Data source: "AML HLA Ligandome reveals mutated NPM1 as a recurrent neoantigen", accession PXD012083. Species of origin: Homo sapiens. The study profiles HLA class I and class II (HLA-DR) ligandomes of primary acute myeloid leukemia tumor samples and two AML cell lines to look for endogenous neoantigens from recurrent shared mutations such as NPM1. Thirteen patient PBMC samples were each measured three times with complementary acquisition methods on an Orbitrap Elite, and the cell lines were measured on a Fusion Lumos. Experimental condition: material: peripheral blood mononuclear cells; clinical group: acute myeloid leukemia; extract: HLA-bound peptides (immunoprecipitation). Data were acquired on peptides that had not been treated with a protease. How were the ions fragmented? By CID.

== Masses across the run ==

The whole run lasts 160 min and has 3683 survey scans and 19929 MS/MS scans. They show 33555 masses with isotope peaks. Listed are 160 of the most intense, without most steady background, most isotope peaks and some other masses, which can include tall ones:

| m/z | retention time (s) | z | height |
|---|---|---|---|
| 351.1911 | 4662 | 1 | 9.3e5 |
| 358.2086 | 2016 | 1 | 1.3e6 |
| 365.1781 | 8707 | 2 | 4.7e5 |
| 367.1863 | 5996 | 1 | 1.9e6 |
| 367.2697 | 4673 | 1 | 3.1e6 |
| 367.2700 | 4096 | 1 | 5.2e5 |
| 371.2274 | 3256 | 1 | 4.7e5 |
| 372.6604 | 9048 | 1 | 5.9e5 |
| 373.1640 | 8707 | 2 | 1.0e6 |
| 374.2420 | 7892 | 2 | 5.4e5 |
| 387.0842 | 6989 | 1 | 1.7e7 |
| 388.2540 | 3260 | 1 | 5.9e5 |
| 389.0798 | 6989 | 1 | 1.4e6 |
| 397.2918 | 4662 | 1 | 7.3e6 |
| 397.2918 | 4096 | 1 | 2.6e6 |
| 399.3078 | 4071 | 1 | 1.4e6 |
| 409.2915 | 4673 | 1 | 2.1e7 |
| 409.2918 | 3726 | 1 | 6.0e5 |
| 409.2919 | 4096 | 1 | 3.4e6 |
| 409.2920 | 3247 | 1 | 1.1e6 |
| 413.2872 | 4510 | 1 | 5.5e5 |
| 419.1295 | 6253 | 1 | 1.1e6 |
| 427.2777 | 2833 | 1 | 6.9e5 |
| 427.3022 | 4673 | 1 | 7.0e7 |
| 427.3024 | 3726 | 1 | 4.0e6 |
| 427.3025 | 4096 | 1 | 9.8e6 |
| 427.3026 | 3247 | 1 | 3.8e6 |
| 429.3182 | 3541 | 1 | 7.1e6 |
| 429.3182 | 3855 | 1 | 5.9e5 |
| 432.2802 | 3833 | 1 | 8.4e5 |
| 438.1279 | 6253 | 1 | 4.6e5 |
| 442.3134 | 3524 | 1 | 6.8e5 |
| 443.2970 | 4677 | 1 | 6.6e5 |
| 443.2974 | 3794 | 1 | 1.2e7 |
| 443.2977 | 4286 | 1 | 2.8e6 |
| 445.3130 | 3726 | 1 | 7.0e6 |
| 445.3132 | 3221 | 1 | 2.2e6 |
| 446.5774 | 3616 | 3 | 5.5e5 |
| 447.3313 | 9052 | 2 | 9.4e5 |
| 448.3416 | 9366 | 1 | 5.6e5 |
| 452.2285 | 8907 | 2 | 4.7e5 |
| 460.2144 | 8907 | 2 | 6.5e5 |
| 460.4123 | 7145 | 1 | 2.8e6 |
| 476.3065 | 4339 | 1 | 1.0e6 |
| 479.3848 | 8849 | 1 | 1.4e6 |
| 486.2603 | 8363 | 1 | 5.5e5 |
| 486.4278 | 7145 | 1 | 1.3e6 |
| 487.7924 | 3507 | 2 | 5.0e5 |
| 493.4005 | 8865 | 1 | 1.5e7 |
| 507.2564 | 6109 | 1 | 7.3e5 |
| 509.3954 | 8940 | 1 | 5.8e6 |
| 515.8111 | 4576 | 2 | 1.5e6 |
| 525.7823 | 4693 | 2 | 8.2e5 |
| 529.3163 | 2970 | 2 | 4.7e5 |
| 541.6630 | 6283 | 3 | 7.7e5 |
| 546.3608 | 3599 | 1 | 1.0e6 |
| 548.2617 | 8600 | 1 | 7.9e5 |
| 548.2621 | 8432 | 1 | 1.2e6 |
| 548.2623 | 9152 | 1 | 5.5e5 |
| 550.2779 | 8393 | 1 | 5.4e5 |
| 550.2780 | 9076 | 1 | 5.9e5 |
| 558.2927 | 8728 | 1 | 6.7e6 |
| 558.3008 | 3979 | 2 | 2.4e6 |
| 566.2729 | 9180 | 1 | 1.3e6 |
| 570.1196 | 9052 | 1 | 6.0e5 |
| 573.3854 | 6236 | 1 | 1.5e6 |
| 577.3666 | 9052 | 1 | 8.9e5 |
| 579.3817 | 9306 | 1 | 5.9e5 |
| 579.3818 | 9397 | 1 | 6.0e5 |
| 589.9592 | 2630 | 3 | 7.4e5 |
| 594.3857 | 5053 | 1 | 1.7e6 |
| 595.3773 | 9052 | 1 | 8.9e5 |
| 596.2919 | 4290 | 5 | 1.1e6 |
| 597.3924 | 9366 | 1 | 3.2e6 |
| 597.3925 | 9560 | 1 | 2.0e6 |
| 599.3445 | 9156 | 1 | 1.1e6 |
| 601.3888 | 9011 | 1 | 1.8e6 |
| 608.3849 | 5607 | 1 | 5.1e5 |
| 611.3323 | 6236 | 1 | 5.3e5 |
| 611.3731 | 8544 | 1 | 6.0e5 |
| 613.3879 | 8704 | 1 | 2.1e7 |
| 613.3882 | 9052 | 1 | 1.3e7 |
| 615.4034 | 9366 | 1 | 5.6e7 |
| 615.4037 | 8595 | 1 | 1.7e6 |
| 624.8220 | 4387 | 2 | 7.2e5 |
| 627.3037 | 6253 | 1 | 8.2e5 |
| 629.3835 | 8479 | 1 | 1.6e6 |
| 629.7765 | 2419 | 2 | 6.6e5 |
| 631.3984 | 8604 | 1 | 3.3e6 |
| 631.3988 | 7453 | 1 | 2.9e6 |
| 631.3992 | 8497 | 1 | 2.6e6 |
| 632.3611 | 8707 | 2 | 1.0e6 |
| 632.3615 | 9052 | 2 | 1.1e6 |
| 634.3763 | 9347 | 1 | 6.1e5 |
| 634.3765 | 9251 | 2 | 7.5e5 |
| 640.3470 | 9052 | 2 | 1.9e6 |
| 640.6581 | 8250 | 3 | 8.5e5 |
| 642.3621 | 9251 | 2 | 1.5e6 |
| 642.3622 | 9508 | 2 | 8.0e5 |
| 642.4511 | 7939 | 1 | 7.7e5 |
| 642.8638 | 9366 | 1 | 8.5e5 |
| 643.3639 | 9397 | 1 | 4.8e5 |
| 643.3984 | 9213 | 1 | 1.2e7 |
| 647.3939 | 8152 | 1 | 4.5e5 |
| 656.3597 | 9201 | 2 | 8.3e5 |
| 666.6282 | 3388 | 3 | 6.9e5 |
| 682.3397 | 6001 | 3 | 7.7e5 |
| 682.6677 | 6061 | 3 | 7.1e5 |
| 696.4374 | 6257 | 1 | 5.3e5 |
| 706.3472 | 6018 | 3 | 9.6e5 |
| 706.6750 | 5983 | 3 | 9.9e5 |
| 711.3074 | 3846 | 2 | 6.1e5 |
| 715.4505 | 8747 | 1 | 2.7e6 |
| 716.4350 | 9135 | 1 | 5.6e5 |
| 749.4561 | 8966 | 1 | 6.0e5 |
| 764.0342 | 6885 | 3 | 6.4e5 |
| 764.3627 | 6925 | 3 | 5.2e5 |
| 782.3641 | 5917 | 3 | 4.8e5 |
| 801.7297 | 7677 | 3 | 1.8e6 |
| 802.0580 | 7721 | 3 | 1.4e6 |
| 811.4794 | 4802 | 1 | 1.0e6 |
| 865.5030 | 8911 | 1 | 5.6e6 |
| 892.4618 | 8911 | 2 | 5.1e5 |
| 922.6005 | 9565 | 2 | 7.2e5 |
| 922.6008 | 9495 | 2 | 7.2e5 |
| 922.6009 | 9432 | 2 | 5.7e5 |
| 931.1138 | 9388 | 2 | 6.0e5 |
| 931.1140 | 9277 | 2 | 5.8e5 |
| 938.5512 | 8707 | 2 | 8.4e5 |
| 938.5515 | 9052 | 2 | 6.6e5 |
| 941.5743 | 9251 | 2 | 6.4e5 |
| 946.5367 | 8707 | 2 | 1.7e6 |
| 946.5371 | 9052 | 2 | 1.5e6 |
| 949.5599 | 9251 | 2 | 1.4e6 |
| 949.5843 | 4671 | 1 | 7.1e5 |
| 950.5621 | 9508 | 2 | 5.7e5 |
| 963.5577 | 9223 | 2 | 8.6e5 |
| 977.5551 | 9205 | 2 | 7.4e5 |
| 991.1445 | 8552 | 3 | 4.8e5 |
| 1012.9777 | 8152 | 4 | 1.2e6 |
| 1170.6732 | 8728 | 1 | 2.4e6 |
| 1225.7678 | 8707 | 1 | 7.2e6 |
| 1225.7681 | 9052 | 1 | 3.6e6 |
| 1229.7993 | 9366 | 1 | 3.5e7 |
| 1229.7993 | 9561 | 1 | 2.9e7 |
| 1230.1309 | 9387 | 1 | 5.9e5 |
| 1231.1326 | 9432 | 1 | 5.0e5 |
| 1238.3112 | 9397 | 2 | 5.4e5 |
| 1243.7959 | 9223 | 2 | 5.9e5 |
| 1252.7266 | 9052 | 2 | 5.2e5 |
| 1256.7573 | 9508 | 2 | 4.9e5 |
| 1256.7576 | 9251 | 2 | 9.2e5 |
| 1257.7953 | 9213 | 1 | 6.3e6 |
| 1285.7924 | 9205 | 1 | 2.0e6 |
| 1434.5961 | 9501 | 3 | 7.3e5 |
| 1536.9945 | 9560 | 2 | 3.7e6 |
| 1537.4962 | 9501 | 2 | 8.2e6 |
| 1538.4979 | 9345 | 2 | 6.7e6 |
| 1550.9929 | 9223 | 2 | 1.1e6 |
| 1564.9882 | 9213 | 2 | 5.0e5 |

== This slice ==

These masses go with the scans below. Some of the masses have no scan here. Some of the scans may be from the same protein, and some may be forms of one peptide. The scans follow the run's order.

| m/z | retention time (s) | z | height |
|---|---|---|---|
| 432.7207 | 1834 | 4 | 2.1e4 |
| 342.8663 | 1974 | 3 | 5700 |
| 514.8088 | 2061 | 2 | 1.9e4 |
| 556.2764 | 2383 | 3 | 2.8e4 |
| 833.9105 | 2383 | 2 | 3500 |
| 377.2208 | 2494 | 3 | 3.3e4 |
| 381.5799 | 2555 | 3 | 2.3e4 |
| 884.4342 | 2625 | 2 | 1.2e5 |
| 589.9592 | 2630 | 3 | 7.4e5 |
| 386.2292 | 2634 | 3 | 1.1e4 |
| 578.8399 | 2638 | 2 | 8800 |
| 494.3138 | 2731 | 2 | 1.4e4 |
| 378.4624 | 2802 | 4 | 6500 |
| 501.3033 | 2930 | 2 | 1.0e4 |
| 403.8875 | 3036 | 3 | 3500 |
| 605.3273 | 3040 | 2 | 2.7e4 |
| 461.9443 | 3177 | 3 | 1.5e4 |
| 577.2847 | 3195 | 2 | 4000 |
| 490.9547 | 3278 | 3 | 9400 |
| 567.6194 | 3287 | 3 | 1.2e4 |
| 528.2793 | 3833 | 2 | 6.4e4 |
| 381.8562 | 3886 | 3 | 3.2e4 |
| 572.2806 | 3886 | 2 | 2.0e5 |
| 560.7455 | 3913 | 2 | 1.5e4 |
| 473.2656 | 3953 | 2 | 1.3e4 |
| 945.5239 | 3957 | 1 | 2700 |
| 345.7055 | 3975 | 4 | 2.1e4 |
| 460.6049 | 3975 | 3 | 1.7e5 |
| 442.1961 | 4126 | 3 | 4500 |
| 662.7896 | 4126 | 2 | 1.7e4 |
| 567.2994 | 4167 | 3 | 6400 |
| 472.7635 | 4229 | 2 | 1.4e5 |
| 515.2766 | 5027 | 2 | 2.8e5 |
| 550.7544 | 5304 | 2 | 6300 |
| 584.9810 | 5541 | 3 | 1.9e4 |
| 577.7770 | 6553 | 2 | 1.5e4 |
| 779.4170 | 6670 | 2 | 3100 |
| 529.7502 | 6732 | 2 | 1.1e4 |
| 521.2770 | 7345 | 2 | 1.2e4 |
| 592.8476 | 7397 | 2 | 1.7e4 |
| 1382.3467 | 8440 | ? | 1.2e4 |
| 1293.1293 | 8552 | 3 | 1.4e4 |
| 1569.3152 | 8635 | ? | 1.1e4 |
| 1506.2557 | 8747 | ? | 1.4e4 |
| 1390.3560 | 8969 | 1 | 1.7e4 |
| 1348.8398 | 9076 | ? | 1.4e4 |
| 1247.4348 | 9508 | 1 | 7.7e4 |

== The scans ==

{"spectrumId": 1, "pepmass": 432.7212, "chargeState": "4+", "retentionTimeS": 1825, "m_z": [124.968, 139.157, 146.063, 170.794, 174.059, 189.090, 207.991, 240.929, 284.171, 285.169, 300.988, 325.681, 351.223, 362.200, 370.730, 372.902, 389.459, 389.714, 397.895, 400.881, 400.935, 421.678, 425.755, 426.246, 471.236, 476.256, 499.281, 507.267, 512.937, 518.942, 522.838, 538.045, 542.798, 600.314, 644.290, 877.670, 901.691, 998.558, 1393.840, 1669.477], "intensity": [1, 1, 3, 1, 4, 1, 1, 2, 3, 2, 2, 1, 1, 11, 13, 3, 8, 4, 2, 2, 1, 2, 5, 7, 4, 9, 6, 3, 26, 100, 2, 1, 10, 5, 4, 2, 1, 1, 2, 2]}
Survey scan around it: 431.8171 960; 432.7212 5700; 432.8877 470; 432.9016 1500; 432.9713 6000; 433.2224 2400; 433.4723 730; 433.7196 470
Matches: unknown

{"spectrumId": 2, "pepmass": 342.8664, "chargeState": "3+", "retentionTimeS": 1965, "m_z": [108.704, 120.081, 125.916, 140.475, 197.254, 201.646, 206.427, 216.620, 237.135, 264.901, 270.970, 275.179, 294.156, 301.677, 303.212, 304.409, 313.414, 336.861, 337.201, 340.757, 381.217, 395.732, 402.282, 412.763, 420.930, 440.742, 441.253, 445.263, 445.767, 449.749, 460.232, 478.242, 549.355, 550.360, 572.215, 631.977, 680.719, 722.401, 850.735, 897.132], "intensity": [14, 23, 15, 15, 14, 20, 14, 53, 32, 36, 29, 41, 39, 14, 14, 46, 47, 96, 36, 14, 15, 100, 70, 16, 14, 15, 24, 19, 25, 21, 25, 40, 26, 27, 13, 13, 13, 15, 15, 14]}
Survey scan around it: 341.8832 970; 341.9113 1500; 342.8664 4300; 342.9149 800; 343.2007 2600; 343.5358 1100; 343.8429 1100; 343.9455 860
Matches:
1. HVGPSFVRK [confident]
Protein: GRB2-associated-binding protein 3 (GAB3, Q8WWW8)
Annotated peaks: {"303.21": "y2", "402.28": "y3", "201.65": "y3^2", "549.36": "y4", "275.18": "y4^2", "395.73": "y7^2", "445.26": "y8^2", "237.14": "b2", "294.16": "b3", "478.24": "b5", "440.74": "b8^2", "460.23": "b5-H2O", "336.86": "parent-H2O^3", "120.08": "immonium F"}

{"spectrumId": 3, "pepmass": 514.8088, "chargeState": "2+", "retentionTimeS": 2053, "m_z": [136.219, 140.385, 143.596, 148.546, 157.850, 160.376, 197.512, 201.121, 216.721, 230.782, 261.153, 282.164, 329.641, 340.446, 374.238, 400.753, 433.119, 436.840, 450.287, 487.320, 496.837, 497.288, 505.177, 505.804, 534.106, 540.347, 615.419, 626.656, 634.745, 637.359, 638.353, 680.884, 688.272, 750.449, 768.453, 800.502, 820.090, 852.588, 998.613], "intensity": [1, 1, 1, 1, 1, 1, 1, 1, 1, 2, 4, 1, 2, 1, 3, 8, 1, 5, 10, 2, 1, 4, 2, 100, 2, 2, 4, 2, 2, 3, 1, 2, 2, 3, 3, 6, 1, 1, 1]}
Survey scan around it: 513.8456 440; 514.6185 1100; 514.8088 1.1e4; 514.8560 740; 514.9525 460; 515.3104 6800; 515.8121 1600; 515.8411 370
Matches:
1. EVGQKLINK [confident]
Protein: STE20-like serine/threonine-protein kinase (SLK, Q9H2G2)
Annotated peaks: {"261.15": "y2", "374.24": "y3", "487.32": "y4", "615.42": "y5", "800.50": "y7", "400.75": "y7^2", "450.29": "y8^2", "768.45": "b7", "637.36": "b6-H2O", "638.35": "b6-NH3", "750.45": "b7-H2O", "201.12": "a2", "505.80": "parent-H2O^2"}

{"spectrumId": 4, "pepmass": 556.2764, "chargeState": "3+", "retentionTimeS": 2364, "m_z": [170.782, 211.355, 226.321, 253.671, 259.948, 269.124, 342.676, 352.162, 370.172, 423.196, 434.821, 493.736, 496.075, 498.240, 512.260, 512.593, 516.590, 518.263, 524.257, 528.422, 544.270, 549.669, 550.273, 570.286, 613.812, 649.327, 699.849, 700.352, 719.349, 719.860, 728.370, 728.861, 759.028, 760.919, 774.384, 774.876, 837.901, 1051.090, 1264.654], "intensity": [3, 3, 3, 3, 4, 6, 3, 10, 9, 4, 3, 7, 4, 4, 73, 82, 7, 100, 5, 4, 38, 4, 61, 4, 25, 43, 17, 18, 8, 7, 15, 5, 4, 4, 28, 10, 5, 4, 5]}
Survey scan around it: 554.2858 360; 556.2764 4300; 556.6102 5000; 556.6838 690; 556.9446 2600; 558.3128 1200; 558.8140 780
Matches:
1. GGPGTASRPSSSRSYVT [probable]
Protein: Vimentin (VIM, P08670)
Annotated peaks: {"570.29": "y10^2", "613.81": "y11^2", "649.33": "y12^2", "699.85": "y13^2", "728.37": "y14^2", "518.26": "y15^3", "269.12": "b4", "370.17": "b5", "342.68": "b8^2", "774.38": "b16^2", "719.35": "y14-H2O^2", "719.86": "y14-NH3^2", "352.16": "b5-H2O", "423.20": "b6-H2O", "550.27": "parent-H2O^3", "700.35": "y13^2 iso1"}

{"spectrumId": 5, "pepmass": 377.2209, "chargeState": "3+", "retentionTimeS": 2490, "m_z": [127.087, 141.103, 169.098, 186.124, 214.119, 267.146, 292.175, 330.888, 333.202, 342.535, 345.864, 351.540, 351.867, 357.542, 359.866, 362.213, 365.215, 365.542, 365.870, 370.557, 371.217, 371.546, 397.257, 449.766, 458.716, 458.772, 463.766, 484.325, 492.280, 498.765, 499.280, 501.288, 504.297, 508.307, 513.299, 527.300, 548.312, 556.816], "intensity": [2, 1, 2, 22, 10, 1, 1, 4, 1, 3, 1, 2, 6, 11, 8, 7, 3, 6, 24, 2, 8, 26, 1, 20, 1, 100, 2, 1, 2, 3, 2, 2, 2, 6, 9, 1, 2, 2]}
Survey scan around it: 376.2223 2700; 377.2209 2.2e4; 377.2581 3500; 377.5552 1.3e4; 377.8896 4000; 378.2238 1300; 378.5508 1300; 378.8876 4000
Matches:
1. NVYRVTIHK [confident]
Protein: Pre-mRNA-processing-splicing factor 8 (PRPF8, Q6P2Q9)
Annotated peaks: {"397.26": "y3", "458.77": "y7^2", "508.31": "y8^2", "214.12": "b2", "267.15": "b4^2", "492.28": "b8^2", "449.77": "y7-H2O^2", "186.12": "a2", "371.22": "parent-H2O^3", "371.55": "parent-NH3^3"}

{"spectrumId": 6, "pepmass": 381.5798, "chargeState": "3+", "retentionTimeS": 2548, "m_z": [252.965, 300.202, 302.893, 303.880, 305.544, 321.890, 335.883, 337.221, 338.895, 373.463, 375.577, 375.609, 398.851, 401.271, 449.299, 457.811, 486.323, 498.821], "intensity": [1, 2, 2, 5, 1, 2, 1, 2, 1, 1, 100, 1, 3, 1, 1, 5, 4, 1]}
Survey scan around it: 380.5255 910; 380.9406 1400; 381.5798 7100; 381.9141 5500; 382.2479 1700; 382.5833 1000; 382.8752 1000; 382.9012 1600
Matches:
1. EVLKVIRTGK [likely]
Protein: Ribosome biogenesis protein NSA2 homolog (NSA2, O95478), if the peptide is right
Annotated peaks: {"337.22": "y6^2", "401.27": "y7^2", "457.81": "y8^2", "305.54": "y8^3", "498.82": "b9^2", "449.30": "y8-NH3^2", "375.58": "parent-H2O^3"}

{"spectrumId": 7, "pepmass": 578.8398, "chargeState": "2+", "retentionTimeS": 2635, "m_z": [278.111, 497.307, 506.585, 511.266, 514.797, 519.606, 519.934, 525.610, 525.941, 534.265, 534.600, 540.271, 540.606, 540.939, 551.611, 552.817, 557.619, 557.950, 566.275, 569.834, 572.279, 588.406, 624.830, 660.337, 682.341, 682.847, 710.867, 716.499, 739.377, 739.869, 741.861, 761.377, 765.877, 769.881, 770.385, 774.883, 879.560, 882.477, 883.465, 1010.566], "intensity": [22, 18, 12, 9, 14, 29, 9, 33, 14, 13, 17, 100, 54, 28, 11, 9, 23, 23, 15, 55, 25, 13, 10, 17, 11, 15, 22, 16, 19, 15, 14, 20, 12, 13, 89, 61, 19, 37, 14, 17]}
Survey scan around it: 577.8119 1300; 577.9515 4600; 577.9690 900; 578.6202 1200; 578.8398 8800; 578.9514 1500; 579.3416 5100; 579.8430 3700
Matches:
1. YNYKTIVKK [confident]
Protein: Zinc finger protein 770 (ZNF770, Q6IQ21)
Annotated peaks: {"588.41": "y5", "716.50": "y6", "879.56": "y7", "497.31": "y8^2", "278.11": "b2", "882.48": "b7", "1010.57": "b8", "569.83": "parent-H2O^2"}

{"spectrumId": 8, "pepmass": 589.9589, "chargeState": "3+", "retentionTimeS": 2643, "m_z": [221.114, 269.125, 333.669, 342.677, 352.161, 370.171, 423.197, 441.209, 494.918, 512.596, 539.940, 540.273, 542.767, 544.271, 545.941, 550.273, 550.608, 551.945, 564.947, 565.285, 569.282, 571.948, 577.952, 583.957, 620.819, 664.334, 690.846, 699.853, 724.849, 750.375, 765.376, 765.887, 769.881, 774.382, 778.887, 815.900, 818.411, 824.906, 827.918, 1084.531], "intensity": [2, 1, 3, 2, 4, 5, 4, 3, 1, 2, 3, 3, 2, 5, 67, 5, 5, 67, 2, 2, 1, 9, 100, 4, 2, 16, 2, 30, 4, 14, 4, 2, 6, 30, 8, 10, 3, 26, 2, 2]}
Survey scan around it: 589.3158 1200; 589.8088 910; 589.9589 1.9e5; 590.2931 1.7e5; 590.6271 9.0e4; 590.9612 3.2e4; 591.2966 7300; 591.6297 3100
Relative to scan 4, the neutral mass is about 101.05 Da heavier. The peaks in common include scan 4's b4, b5, b8^2 and b16^2. Moved by the same mass, divided by the ion's charge: scan 4's y10^2 to 620.82 (y11^2 here), y11^2 to 664.33 (y12^2 here), y12^2 to 699.85 (y13^2 here), y13^2 to 750.38 (y14^2 here), y14^2 to 778.89 (y15^2 here).
Matches:
1. GGPGTASRPSSSRSYVTT [confident]
Protein: Vimentin (VIM, P08670)
Annotated peaks: {"221.11": "y2", "1084.53": "y10", "542.77": "y10^2", "620.82": "y11^2", "664.33": "y12^2", "699.85": "y13^2", "750.38": "y14^2", "778.89": "y15^2", "551.95": "y16^3", "269.13": "b4", "370.17": "b5", "441.21": "b6", "342.68": "b8^2", "724.85": "b15^2", "774.38": "b16^2", "824.91": "b17^2", "690.85": "y13-H2O^2", "769.88": "y15-H2O^2", "818.41": "y16-H2O^2", "352.16": "b5-H2O", "423.20": "b6-H2O", "333.67": "b8-H2O^2", "765.38": "b16-H2O^2", "815.90": "b17-H2O^2", "583.96": "parent-H2O^3"}

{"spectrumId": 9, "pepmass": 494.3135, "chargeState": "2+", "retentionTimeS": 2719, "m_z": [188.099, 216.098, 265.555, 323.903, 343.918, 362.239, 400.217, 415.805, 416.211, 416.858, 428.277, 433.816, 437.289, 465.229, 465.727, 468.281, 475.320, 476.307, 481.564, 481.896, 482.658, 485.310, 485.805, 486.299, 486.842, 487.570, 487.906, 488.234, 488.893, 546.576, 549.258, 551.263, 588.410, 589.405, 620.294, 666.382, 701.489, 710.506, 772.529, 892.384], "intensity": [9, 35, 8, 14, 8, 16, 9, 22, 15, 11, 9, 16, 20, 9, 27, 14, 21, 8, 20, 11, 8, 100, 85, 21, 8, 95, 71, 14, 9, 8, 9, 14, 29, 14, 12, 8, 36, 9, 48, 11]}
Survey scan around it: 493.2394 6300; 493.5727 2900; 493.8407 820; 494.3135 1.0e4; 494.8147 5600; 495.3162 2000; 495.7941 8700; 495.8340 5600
Matches:
1. NTALLLSKK [confident]
Protein: Transcription intermediary factor 1-beta (TRIM28, Q13263)
Annotated peaks: {"362.24": "y3", "475.32": "y4", "588.41": "y5", "701.49": "y6", "772.53": "y7", "437.29": "y8^2", "216.10": "b2", "400.22": "b4", "485.31": "parent-H2O^2", "485.81": "parent-NH3^2"}

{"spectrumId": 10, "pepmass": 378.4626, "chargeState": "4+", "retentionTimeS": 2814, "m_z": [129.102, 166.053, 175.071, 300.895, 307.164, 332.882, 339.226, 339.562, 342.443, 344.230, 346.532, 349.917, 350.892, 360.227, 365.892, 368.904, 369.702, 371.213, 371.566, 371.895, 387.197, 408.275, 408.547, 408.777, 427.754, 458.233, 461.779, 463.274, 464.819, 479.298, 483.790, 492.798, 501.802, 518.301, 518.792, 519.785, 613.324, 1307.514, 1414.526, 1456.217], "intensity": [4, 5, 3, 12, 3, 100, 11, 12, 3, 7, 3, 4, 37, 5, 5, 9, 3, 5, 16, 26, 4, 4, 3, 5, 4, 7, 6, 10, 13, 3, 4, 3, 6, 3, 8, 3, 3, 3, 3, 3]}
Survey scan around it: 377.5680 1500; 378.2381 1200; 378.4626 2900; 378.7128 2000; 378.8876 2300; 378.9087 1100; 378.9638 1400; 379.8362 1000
Matches:
1. RETAQAIKGMHIR [probable]
Protein: Large ribosomal subunit protein uL22 (RPL17, P18621)
Annotated peaks: {"613.32": "y5", "307.16": "y5^2", "371.21": "y6^2", "427.75": "y7^2", "463.27": "y8^2", "387.20": "b3", "458.23": "b4", "408.55": "b11^3", "518.79": "y9-NH3^2"}

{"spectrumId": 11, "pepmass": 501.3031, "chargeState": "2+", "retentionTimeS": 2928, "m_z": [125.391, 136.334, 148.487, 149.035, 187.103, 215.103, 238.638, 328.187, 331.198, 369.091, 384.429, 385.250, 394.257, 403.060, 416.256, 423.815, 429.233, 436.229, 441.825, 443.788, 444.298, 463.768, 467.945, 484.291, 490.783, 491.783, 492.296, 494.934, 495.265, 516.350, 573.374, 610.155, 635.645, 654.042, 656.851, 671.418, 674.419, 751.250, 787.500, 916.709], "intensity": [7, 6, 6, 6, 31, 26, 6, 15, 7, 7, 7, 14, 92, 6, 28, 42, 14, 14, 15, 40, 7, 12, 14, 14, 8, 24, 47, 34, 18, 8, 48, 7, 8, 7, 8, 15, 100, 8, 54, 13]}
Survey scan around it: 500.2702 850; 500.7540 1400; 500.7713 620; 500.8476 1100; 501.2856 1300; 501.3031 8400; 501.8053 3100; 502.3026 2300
Matches:
1. DVITGLKQK [confident]
Protein: NADPH oxidase 2 (CYBB, P04839) (or a close relative)
Annotated peaks: {"516.35": "y4", "573.37": "y5", "674.42": "y6", "787.50": "y7", "394.26": "y7^2", "443.79": "y8^2", "215.10": "b2", "328.19": "b3", "429.23": "b4", "385.25": "y7-H2O^2", "492.30": "parent-H2O^2"}

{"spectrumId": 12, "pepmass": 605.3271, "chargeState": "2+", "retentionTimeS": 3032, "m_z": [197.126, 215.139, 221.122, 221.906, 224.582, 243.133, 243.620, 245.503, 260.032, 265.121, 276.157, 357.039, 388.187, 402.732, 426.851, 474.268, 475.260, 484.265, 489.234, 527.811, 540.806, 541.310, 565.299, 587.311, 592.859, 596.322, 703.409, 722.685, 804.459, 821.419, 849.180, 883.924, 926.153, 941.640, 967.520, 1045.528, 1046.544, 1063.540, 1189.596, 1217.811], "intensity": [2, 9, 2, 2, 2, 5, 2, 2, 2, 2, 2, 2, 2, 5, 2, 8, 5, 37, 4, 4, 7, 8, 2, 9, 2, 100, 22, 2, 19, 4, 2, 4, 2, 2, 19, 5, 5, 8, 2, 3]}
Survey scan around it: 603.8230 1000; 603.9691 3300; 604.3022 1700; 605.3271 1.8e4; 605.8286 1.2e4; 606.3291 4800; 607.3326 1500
Matches:
1. EIYTTGRLEK [confident]
Protein: Cohesin subunit SA-2 (STAG2, Q8N3U4)
Annotated peaks: {"276.16": "y2", "703.41": "y6", "804.46": "y7", "402.73": "y7^2", "967.52": "y8", "484.27": "y8^2", "540.81": "y9^2", "243.13": "b2", "821.42": "b7", "1063.54": "b9", "475.26": "y8-H2O^2", "388.19": "b3-H2O", "489.23": "b4-H2O", "1045.53": "b9-H2O", "215.14": "a2", "596.32": "parent-H2O^2", "541.31": "y9^2 iso1"}

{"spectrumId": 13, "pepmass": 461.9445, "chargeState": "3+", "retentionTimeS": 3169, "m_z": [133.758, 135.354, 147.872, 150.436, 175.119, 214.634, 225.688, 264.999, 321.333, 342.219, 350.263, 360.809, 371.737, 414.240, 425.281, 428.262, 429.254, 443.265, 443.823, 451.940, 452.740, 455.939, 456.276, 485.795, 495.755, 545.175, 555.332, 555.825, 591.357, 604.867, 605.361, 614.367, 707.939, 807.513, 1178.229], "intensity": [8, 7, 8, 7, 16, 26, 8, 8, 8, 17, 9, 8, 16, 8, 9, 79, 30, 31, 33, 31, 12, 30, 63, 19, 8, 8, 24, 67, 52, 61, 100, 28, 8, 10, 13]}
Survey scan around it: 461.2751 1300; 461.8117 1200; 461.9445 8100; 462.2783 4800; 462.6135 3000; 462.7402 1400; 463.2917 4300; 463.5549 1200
Matches:
1. SAVRLRSSVPGVR [confident]
Protein: Vimentin (VIM, P08670)
Annotated peaks: {"175.12": "y1", "428.26": "y4", "214.63": "y4^2", "614.37": "y6", "485.80": "y9^2", "414.24": "b4", "342.22": "b6^2", "429.25": "b8^2", "555.83": "b11^2", "605.36": "b12^2", "555.33": "y10-NH3^2", "604.87": "y11-NH3^2", "455.94": "parent-H2O^3", "456.28": "parent-NH3^3"}

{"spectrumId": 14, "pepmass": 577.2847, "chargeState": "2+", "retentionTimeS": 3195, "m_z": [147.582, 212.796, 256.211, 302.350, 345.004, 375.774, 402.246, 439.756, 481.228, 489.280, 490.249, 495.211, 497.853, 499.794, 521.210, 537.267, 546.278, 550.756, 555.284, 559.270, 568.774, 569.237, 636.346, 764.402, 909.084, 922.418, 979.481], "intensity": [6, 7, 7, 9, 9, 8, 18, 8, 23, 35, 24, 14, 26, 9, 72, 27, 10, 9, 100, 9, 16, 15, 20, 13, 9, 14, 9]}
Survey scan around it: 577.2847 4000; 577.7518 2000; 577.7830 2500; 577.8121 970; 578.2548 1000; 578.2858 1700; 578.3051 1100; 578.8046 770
Matches:
1. SSSQQFSGIGR [confident]
Protein: Probable ATP-dependent RNA helicase DDX17 (DDX17, Q92841)
Annotated peaks: {"402.25": "y4", "489.28": "y5", "636.35": "y6", "764.40": "y7", "979.48": "y9", "490.25": "y9^2", "922.42": "b9", "568.77": "parent-NH3^2"}

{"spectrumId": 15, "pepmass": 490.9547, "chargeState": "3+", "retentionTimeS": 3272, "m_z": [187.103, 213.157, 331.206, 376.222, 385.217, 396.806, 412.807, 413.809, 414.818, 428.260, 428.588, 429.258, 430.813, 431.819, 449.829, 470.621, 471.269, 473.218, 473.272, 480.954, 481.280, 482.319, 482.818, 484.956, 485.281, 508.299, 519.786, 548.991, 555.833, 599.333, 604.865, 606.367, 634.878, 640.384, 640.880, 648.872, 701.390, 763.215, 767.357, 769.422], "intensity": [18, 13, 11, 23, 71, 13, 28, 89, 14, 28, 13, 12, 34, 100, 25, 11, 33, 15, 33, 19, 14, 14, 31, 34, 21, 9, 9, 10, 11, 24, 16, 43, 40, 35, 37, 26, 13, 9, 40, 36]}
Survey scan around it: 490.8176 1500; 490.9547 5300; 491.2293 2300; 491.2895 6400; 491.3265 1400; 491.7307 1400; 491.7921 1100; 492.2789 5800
Against scan 13, the neutral mass is about 87.03 Da heavier. Recurring here: that scan's y4. Shifted by that mass, divided by the ion's charge: that scan's b11^2 to 599.33 (b12^2 here), b12^2 to 648.87 (b13^2 here), y6 to 701.39 (y7 here).
Matches:
1. SSAVRLRSSVPGVR [probable]
Protein: Vimentin (VIM, P08670)
Annotated peaks: {"331.21": "y3", "428.26": "y4", "701.39": "y7", "429.26": "b8^2", "599.33": "b12^2", "648.87": "b13^2", "604.87": "y11-NH3^2", "640.38": "y12-NH3^2", "484.96": "parent-H2O^3", "485.28": "parent-NH3^3"}

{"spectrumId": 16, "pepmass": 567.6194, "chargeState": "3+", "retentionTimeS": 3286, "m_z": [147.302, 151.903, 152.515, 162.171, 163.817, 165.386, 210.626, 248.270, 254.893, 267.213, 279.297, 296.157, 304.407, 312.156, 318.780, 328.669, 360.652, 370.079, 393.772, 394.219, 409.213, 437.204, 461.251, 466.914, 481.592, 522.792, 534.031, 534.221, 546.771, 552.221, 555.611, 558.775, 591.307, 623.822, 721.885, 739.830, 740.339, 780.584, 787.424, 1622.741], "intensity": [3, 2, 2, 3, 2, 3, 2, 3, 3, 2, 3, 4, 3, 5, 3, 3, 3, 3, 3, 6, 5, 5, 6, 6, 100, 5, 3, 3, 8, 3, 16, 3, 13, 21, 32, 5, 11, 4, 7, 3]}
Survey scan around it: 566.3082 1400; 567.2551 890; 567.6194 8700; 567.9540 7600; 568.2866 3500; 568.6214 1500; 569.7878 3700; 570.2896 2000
Matches:
1. EEPVDSRTPVTERVS [probable]
Protein: Methyl-CpG-binding protein 2 (MECP2, P51608)
Annotated peaks: {"591.31": "y5", "296.16": "y5^2", "787.42": "y7", "394.22": "y7^2", "522.79": "y9^2", "623.82": "y11^2", "721.89": "y13^2", "481.59": "y13^3", "437.20": "b4-H2O", "546.77": "b10-H2O^2", "312.16": "internal-PVD"}

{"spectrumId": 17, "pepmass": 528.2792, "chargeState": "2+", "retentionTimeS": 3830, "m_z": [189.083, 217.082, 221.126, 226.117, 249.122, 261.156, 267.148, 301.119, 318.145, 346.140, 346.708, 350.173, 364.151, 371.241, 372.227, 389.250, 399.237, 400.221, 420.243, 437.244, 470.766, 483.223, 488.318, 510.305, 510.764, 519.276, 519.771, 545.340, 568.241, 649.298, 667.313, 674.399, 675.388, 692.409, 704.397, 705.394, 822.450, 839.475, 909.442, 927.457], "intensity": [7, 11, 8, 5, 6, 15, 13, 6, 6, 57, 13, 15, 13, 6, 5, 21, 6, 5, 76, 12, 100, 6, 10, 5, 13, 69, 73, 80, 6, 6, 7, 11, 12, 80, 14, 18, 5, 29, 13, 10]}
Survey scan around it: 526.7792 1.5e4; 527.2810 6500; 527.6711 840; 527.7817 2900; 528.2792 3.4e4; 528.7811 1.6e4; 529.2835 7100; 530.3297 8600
Matches:
1. DTFFGVKNK [confident]
Protein: Ribonuclease H2 subunit B (RNASEH2B, Q5TBB1)
Annotated peaks: {"261.16": "y2", "389.25": "y3", "488.32": "y4", "545.34": "y5", "692.41": "y6", "346.71": "y6^2", "839.48": "y7", "420.24": "y7^2", "470.77": "y8^2", "217.08": "b2", "364.15": "b3", "568.24": "b5", "667.31": "b6", "909.44": "b8", "371.24": "y3-H2O", "372.23": "y3-NH3", "675.39": "y6-NH3", "822.45": "y7-NH3", "346.14": "b3-H2O", "649.30": "b6-H2O", "519.28": "parent-H2O^2", "519.77": "parent-NH3^2", "249.12": "internal-TF", "399.24": "internal-GVKN"}

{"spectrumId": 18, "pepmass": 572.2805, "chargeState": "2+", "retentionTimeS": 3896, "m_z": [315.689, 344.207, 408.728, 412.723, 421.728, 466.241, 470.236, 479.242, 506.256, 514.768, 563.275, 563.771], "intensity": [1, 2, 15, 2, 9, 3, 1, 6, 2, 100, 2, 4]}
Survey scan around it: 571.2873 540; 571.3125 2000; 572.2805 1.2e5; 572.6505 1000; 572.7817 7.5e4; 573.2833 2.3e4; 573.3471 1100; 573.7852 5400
Matches:
1. DPDEVARRW [confident]
Protein: Friend leukemia integration 1 transcription factor (FLI1, Q01543) (or a close relative)
Annotated peaks: {"344.21": "y5^2", "408.73": "y6^2", "466.24": "y7^2", "514.77": "y8^2", "470.24": "b8^2", "506.26": "y8-NH3^2", "563.28": "parent-H2O^2", "563.77": "parent-NH3^2"}

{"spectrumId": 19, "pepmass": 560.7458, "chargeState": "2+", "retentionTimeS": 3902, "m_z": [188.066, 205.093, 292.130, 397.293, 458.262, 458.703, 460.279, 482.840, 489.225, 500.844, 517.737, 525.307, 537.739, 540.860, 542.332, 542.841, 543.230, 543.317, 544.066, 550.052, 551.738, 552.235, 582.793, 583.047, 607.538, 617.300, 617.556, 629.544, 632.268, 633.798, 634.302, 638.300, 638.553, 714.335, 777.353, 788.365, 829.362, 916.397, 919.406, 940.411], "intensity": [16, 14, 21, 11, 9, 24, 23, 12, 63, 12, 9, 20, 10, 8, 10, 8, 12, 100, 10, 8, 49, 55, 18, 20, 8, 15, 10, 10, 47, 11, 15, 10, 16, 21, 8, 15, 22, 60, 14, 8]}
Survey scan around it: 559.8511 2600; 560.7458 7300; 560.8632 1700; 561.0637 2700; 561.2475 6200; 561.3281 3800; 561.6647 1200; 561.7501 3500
Matches:
1. SNMRPQDSW [confident]
Protein: 5'-3' exoribonuclease 2 (XRN2, Q9H0D6)
Annotated peaks: {"205.09": "y1", "292.13": "y2", "632.27": "y5", "788.37": "y6", "919.41": "y7", "489.23": "b4", "714.34": "b6", "829.36": "b7", "916.40": "b8", "458.70": "b8^2", "551.74": "parent-H2O^2", "552.24": "parent-NH3^2"}

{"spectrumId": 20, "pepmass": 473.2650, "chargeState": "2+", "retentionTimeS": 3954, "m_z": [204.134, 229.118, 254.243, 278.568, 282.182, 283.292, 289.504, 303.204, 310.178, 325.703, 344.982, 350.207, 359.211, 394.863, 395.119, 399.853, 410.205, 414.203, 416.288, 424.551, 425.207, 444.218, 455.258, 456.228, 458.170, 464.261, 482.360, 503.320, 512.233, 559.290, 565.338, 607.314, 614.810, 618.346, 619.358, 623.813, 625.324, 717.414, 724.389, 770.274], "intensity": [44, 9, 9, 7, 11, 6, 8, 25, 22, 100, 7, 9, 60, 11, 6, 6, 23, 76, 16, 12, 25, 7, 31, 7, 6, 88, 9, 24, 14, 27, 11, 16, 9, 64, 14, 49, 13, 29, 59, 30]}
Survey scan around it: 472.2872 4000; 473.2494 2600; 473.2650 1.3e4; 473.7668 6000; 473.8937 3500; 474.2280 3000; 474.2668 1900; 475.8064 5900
Matches:
1. EVVDSLVGK [confident]
Protein: Spindlin-1 (SPIN1, Q9Y657) (or a close relative)
Annotated peaks: {"204.13": "y2", "303.20": "y3", "416.29": "y4", "503.32": "y5", "618.35": "y6", "717.41": "y7", "359.21": "y7^2", "229.12": "b2", "350.21": "y7-H2O^2", "310.18": "b3-H2O", "425.21": "b4-H2O", "512.23": "b5-H2O", "625.32": "b6-H2O", "724.39": "b7-H2O", "464.26": "parent-H2O^2"}

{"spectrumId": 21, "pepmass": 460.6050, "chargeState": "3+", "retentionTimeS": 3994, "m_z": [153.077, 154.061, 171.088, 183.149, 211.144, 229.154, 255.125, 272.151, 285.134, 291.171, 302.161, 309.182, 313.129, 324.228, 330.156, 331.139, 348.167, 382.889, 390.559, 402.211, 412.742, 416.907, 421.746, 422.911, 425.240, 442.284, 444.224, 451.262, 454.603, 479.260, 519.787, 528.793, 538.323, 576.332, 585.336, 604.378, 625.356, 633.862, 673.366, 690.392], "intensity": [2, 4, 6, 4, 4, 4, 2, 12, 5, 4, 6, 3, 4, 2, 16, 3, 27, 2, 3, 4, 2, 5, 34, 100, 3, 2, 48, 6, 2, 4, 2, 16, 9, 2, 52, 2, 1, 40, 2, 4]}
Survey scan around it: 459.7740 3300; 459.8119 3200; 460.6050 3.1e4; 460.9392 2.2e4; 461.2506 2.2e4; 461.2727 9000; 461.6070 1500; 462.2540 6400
Matches:
1. LPLVDTHSKRTL [confident]
Protein: Vimentin (VIM, P08670)
Annotated peaks: {"604.38": "y5", "421.75": "y7^2", "479.26": "y8^2", "528.79": "y9^2", "585.34": "y10^2", "390.56": "y10^3", "633.86": "y11^2", "422.91": "y11^3", "211.14": "b2", "324.23": "b3", "538.32": "b5", "412.74": "y7-H2O^2", "519.79": "y9-H2O^2", "576.33": "y10-H2O^2", "183.15": "a2", "454.60": "parent-H2O^3", "425.24": "internal-PLVD"}

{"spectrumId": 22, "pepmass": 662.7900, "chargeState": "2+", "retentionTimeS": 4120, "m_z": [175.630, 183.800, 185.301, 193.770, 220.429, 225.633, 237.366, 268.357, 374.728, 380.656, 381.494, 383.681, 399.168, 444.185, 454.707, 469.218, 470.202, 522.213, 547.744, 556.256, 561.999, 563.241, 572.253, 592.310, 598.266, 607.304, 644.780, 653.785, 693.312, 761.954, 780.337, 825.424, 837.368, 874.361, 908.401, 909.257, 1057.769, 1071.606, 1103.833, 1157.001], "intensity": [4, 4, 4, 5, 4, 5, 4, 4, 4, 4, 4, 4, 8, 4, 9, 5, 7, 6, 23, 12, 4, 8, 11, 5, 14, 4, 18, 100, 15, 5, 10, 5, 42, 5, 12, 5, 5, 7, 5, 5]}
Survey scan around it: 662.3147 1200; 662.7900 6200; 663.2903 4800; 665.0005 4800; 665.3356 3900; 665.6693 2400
Matches:
1. ETWAGSHSMRY [confident]
Protein: HLA class I histocompatibility antigen, B alpha chain (HLA-B, P01889) (or a close relative)
Annotated peaks: {"469.22": "y3", "556.26": "y4", "693.31": "y5", "780.34": "y6", "837.37": "y7", "908.40": "y8", "454.71": "y8^2", "547.74": "y9^2", "598.27": "y10^2", "572.25": "b10^2", "399.17": "b3-H2O", "470.20": "b4-H2O", "563.24": "b10-H2O^2", "653.79": "parent-H2O^2"}

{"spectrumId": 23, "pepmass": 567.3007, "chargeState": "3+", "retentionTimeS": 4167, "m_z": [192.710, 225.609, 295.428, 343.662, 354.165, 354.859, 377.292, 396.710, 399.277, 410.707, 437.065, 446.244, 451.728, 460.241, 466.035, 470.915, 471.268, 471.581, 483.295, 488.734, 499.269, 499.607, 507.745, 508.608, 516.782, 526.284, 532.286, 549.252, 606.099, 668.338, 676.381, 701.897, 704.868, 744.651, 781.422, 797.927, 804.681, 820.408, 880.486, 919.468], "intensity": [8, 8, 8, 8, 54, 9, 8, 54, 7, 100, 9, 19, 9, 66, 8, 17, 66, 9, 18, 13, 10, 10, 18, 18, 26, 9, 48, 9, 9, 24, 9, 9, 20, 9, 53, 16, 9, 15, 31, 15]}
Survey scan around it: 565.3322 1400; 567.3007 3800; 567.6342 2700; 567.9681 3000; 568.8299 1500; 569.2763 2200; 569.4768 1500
Matches:
1. SRPHDNIVISPHGIAS [probable]
Protein: Glia-derived nexin (SERPINE2, P07093)
Annotated peaks: {"668.34": "y7", "781.42": "y8", "880.49": "y9", "354.17": "b6^2", "820.41": "b7", "410.71": "b7^2", "919.47": "b8", "460.24": "b8^2", "516.78": "b9^2", "797.93": "b15^2", "451.73": "b8-NH3^2"}

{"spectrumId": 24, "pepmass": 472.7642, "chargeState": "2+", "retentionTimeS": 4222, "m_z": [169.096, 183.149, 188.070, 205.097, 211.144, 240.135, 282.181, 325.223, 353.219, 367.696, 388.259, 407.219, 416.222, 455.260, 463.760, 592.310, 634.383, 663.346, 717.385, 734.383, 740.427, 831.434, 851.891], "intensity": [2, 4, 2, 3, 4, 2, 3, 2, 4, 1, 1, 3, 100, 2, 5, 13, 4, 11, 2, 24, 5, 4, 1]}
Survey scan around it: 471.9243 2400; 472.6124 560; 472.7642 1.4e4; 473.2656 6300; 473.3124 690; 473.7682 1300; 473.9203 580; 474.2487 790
Matches:
1. LPAAGKTTW [confident]
Protein: Heterogeneous nuclear ribonucleoprotein U-like protein 1 (HNRNPUL1, Q9BUJ2)
Annotated peaks: {"205.10": "y1", "592.31": "y5", "663.35": "y6", "734.38": "y7", "367.70": "y7^2", "831.43": "y8", "416.22": "y8^2", "211.14": "b2", "282.18": "b3", "353.22": "b4", "740.43": "b8", "407.22": "y8-H2O^2", "183.15": "a2", "325.22": "a4", "463.76": "parent-H2O^2", "169.10": "internal-PA", "240.14": "internal-PAA"}

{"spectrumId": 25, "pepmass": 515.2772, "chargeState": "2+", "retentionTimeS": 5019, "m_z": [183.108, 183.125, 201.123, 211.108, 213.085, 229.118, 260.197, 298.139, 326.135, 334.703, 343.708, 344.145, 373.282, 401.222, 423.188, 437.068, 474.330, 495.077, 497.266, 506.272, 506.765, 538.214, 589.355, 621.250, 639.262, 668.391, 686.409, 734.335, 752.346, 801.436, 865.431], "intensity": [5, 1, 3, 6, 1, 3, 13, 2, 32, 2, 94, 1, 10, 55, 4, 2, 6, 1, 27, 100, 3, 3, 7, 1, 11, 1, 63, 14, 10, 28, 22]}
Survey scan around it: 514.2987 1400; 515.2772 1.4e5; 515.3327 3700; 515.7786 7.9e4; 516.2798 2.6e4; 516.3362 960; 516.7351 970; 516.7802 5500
Matches:
1. EVDPDTILK [confident]
Protein: Polymerase delta-interacting protein 3 (POLDIP3, Q9BY77)
Annotated peaks: {"260.20": "y2", "373.28": "y3", "474.33": "y4", "589.36": "y5", "686.41": "y6", "343.71": "y6^2", "801.44": "y7", "401.22": "y7^2", "229.12": "b2", "344.15": "b3", "334.70": "y6-H2O^2", "211.11": "b2-H2O", "326.14": "b3-H2O", "423.19": "b4-H2O", "538.21": "b5-H2O", "639.26": "b6-H2O", "752.35": "b7-H2O", "865.43": "b8-H2O", "201.12": "a2", "506.27": "parent-H2O^2", "506.77": "parent-NH3^2"}

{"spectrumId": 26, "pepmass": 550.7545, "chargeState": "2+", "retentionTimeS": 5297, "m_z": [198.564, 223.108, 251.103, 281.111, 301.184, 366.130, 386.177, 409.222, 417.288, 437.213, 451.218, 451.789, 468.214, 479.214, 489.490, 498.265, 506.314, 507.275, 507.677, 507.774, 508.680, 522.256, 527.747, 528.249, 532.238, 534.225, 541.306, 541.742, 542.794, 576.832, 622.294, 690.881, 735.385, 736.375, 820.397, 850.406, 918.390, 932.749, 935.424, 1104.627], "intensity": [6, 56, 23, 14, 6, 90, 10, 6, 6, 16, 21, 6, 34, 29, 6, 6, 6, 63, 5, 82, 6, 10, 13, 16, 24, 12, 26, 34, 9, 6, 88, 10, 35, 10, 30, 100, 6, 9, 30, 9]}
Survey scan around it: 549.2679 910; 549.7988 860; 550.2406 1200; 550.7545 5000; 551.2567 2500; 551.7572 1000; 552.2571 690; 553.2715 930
Matches:
1. SYDLANRDF [confident]
Protein: Endoribonuclease Dicer (DICER1, Q9UPY3)
Annotated peaks: {"281.11": "y2", "437.21": "y3", "622.29": "y5", "735.39": "y6", "850.41": "y7", "251.10": "b2", "366.13": "b3", "479.21": "b4", "820.40": "b7", "935.42": "b8", "468.21": "b8^2", "532.24": "b5-H2O", "918.39": "b8-NH3", "223.11": "a2", "451.22": "a4", "386.18": "internal-NRD"}

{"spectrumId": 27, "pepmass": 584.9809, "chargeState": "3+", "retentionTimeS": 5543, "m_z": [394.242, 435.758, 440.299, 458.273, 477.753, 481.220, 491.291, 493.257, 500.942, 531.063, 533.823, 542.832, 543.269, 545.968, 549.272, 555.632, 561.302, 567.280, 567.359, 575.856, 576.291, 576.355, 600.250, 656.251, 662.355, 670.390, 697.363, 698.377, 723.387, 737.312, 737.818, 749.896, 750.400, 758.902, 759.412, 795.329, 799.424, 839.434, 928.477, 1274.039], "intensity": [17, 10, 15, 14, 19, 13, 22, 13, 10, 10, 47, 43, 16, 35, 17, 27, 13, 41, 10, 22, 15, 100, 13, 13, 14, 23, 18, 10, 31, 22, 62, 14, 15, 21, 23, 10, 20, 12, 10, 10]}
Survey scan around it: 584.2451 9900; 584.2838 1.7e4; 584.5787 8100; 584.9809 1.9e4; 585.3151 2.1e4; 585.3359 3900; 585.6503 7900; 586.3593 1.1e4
Matches:
1. ARVITEEEKNFKAFA [confident]
Protein: Large ribosomal subunit protein eL13 (RPL13, P26373)
Annotated peaks: {"697.36": "y6", "477.75": "y8^2", "561.30": "y14^3", "440.30": "b4", "670.39": "b6", "799.42": "b7", "928.48": "b8", "723.39": "b12^2", "758.90": "b13^2", "749.90": "b13-H2O^2", "750.40": "b13-NH3^2"}

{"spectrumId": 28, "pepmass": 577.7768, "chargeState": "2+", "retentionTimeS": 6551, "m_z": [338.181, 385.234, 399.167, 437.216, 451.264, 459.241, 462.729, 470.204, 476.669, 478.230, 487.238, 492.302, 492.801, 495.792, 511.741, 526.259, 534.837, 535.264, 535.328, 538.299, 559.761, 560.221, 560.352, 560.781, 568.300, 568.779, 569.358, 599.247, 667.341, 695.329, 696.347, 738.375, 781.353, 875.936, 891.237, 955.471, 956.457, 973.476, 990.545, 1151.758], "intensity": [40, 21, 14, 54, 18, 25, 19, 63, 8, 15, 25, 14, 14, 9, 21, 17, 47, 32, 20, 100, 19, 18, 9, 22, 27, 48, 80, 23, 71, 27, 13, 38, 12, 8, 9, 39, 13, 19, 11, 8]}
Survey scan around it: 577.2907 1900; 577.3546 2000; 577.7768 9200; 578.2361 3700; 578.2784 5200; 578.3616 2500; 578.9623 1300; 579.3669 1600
Matches:
1. ETWAESLRY [confident]
Protein: Centrosomal protein of 78 kDa (CEP78, Q5JTW2)
Annotated peaks: {"338.18": "y2", "451.26": "y3", "538.30": "y4", "667.34": "y5", "738.38": "y6", "462.73": "y7^2", "973.48": "b8", "487.24": "b8^2", "399.17": "b3-H2O", "470.20": "b4-H2O", "599.25": "b5-H2O", "955.47": "b8-H2O", "956.46": "b8-NH3", "478.23": "b8-H2O^2", "568.78": "parent-H2O^2"}

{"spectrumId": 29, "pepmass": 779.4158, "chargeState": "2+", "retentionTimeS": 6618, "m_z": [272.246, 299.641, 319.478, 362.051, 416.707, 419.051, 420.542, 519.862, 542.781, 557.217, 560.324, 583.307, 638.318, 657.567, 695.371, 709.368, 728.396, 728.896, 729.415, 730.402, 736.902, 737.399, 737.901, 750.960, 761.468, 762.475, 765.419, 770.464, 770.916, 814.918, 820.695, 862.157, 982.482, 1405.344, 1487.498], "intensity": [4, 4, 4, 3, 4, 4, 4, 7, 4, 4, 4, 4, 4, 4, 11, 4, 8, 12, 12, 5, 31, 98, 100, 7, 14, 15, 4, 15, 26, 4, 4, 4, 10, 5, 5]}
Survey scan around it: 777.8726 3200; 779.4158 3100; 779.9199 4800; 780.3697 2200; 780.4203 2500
Matches: no peptide assigned

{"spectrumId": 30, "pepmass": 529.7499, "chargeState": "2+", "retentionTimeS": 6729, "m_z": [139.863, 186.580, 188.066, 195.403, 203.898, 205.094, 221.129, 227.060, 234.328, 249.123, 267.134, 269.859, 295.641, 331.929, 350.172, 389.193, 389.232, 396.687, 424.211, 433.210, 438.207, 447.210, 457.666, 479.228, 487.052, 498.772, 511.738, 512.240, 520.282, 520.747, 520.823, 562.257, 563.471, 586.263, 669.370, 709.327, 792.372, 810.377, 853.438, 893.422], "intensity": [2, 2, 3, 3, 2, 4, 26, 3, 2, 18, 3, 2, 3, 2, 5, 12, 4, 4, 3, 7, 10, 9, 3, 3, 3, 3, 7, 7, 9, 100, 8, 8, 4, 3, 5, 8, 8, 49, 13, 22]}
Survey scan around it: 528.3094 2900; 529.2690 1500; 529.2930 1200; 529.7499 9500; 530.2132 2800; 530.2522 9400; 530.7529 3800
Matches:
1. TFTFSHATF [confident]
Protein: Zinc finger protein RFP (TRIM27, P14373)
Annotated peaks: {"267.13": "y2", "562.26": "y5", "709.33": "y6", "810.38": "y7", "479.23": "y8^2", "249.12": "b2", "350.17": "b3", "792.37": "b7", "396.69": "b7^2", "893.42": "b8", "447.21": "b8^2", "438.21": "b8-H2O^2", "221.13": "a2", "520.75": "parent-H2O^2"}

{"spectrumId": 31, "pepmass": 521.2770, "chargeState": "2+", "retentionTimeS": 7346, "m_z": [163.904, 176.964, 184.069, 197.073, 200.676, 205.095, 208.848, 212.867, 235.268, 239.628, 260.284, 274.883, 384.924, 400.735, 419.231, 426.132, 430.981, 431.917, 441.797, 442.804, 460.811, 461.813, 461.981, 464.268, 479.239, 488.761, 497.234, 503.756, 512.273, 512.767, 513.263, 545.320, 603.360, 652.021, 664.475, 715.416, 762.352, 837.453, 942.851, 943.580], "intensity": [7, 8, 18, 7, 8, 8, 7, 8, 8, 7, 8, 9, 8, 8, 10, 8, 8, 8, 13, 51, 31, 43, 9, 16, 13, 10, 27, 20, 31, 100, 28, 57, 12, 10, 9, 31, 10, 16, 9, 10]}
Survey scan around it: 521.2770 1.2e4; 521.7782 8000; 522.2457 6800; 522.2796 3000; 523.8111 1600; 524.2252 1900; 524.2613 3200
Matches:
1. DPNGLARLW [likely]
Protein: Transcription factor ETV6 (ETV6, P41212) (or a close relative), if the peptide is right
Annotated peaks: {"205.10": "y1", "545.32": "y4", "715.42": "y6", "497.23": "b5", "837.45": "b8", "419.23": "b8^2", "512.27": "parent-H2O^2", "512.77": "parent-NH3^2"}

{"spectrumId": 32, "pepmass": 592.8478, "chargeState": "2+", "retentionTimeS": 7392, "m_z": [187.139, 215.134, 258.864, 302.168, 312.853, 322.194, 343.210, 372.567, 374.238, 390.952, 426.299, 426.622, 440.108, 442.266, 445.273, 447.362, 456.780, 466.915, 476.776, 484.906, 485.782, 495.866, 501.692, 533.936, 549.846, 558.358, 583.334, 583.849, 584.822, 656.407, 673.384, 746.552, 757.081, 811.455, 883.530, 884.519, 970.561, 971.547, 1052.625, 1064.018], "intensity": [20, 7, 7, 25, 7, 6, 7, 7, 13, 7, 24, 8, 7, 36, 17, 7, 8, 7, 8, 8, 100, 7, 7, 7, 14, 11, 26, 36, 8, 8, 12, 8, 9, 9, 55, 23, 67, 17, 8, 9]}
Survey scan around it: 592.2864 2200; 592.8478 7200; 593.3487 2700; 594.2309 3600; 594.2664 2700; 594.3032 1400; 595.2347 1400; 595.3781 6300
Matches:
1. TISPLDLAKLN [confident]
Protein: Poly(rC)-binding protein 1 (PCBP1, Q15365)
Annotated peaks: {"374.24": "y3", "445.27": "y4", "558.36": "y5", "673.38": "y6", "883.53": "y8", "442.27": "y8^2", "970.56": "y9", "485.78": "y9^2", "302.17": "b3", "811.46": "b8", "1052.63": "b10", "476.78": "y9-H2O^2", "583.85": "parent-H2O^2"}

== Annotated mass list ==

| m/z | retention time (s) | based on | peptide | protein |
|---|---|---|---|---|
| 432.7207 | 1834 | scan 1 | unlabelled | - |
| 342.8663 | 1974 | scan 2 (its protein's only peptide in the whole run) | HVGPSFVRK | GAB3 (rests on one peptide) |
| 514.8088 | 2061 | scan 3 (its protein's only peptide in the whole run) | EVGQKLINK | SLK (rests on one peptide) |
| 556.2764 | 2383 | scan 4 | GGPGTASRPSSSRSYVT | VIM |
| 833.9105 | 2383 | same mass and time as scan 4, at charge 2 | GGPGTASRPSSSRSYVT | VIM |
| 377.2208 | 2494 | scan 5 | NVYRVTIHK | PRPF8 |
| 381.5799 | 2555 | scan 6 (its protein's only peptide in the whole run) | EVLKVIRTGK (uncertain) | NSA2, if the peptide is right (rests on one peptide) |
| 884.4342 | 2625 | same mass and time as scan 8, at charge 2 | GGPGTASRPSSSRSYVTT | VIM |
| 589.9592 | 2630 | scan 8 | GGPGTASRPSSSRSYVTT | VIM |
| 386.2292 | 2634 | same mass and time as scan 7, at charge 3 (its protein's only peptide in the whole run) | YNYKTIVKK | ZNF770 (rests on one peptide) |
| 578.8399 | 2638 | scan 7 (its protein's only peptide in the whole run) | YNYKTIVKK | ZNF770 (rests on one peptide) |
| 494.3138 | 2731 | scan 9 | NTALLLSKK | TRIM28 |
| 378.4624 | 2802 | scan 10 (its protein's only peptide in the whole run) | RETAQAIKGMHIR | RPL17 (rests on one peptide) |
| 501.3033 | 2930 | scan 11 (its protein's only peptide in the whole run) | DVITGLKQK | CYBB (or a close relative) (rests on one peptide) |
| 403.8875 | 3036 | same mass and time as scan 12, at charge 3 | EIYTTGRLEK | STAG2 |
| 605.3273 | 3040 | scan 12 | EIYTTGRLEK | STAG2 |
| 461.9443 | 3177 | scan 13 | SAVRLRSSVPGVR | VIM |
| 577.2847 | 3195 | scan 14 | SSSQQFSGIGR | DDX17 |
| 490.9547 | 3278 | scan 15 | SSAVRLRSSVPGVR | VIM |
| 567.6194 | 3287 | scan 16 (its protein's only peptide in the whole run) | EEPVDSRTPVTERVS | MECP2 (rests on one peptide) |
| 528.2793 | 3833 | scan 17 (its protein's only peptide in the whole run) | DTFFGVKNK | RNASEH2B (rests on one peptide) |
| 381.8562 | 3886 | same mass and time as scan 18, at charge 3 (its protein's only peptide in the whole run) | DPDEVARRW | FLI1 (or a close relative) (rests on one peptide) |
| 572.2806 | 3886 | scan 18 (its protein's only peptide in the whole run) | DPDEVARRW | FLI1 (or a close relative) (rests on one peptide) |
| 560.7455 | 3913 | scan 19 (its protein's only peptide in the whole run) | SNMRPQDSW | XRN2 (rests on one peptide) |
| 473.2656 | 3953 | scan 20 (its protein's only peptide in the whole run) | EVVDSLVGK | SPIN1 (or a close relative) (rests on one peptide) |
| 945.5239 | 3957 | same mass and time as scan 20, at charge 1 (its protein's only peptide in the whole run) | EVVDSLVGK | SPIN1 (or a close relative) (rests on one peptide) |
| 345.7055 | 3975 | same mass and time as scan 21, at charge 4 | LPLVDTHSKRTL | VIM |
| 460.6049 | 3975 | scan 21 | LPLVDTHSKRTL | VIM |
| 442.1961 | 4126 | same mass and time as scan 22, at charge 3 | ETWAGSHSMRY | HLA-B (or a close relative) |
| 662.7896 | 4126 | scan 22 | ETWAGSHSMRY | HLA-B (or a close relative) |
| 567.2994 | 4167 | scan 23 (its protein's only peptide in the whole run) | SRPHDNIVISPHGIAS | SERPINE2 (rests on one peptide) |
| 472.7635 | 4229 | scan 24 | LPAAGKTTW | HNRNPUL1 |
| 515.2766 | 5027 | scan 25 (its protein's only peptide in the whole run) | EVDPDTILK | POLDIP3 (rests on one peptide) |
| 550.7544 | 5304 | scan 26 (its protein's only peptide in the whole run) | SYDLANRDF | DICER1 (rests on one peptide) |
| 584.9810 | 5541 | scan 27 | ARVITEEEKNFKAFA | RPL13 |
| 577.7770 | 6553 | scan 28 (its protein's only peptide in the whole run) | ETWAESLRY | CEP78 (rests on one peptide) |
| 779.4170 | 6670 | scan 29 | unlabelled | - |
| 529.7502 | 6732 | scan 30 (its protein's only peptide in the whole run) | TFTFSHATF | TRIM27 (rests on one peptide) |
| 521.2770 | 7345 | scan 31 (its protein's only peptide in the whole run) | DPNGLARLW (uncertain) | ETV6 (or a close relative), if the peptide is right (rests on one peptide) |
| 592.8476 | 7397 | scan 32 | TISPLDLAKLN | PCBP1 |
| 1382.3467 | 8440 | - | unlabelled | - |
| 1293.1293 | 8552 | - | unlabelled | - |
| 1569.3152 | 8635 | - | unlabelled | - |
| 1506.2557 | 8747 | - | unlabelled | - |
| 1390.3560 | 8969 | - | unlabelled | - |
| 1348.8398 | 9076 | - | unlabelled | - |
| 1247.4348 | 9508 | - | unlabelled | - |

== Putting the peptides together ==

- Scans 4, 8, 13, 15 and 21: 5 peptides of Vimentin (VIM, P08670). These scans cover residues 16-33, 65-78 and 431-442 of its 466 residues.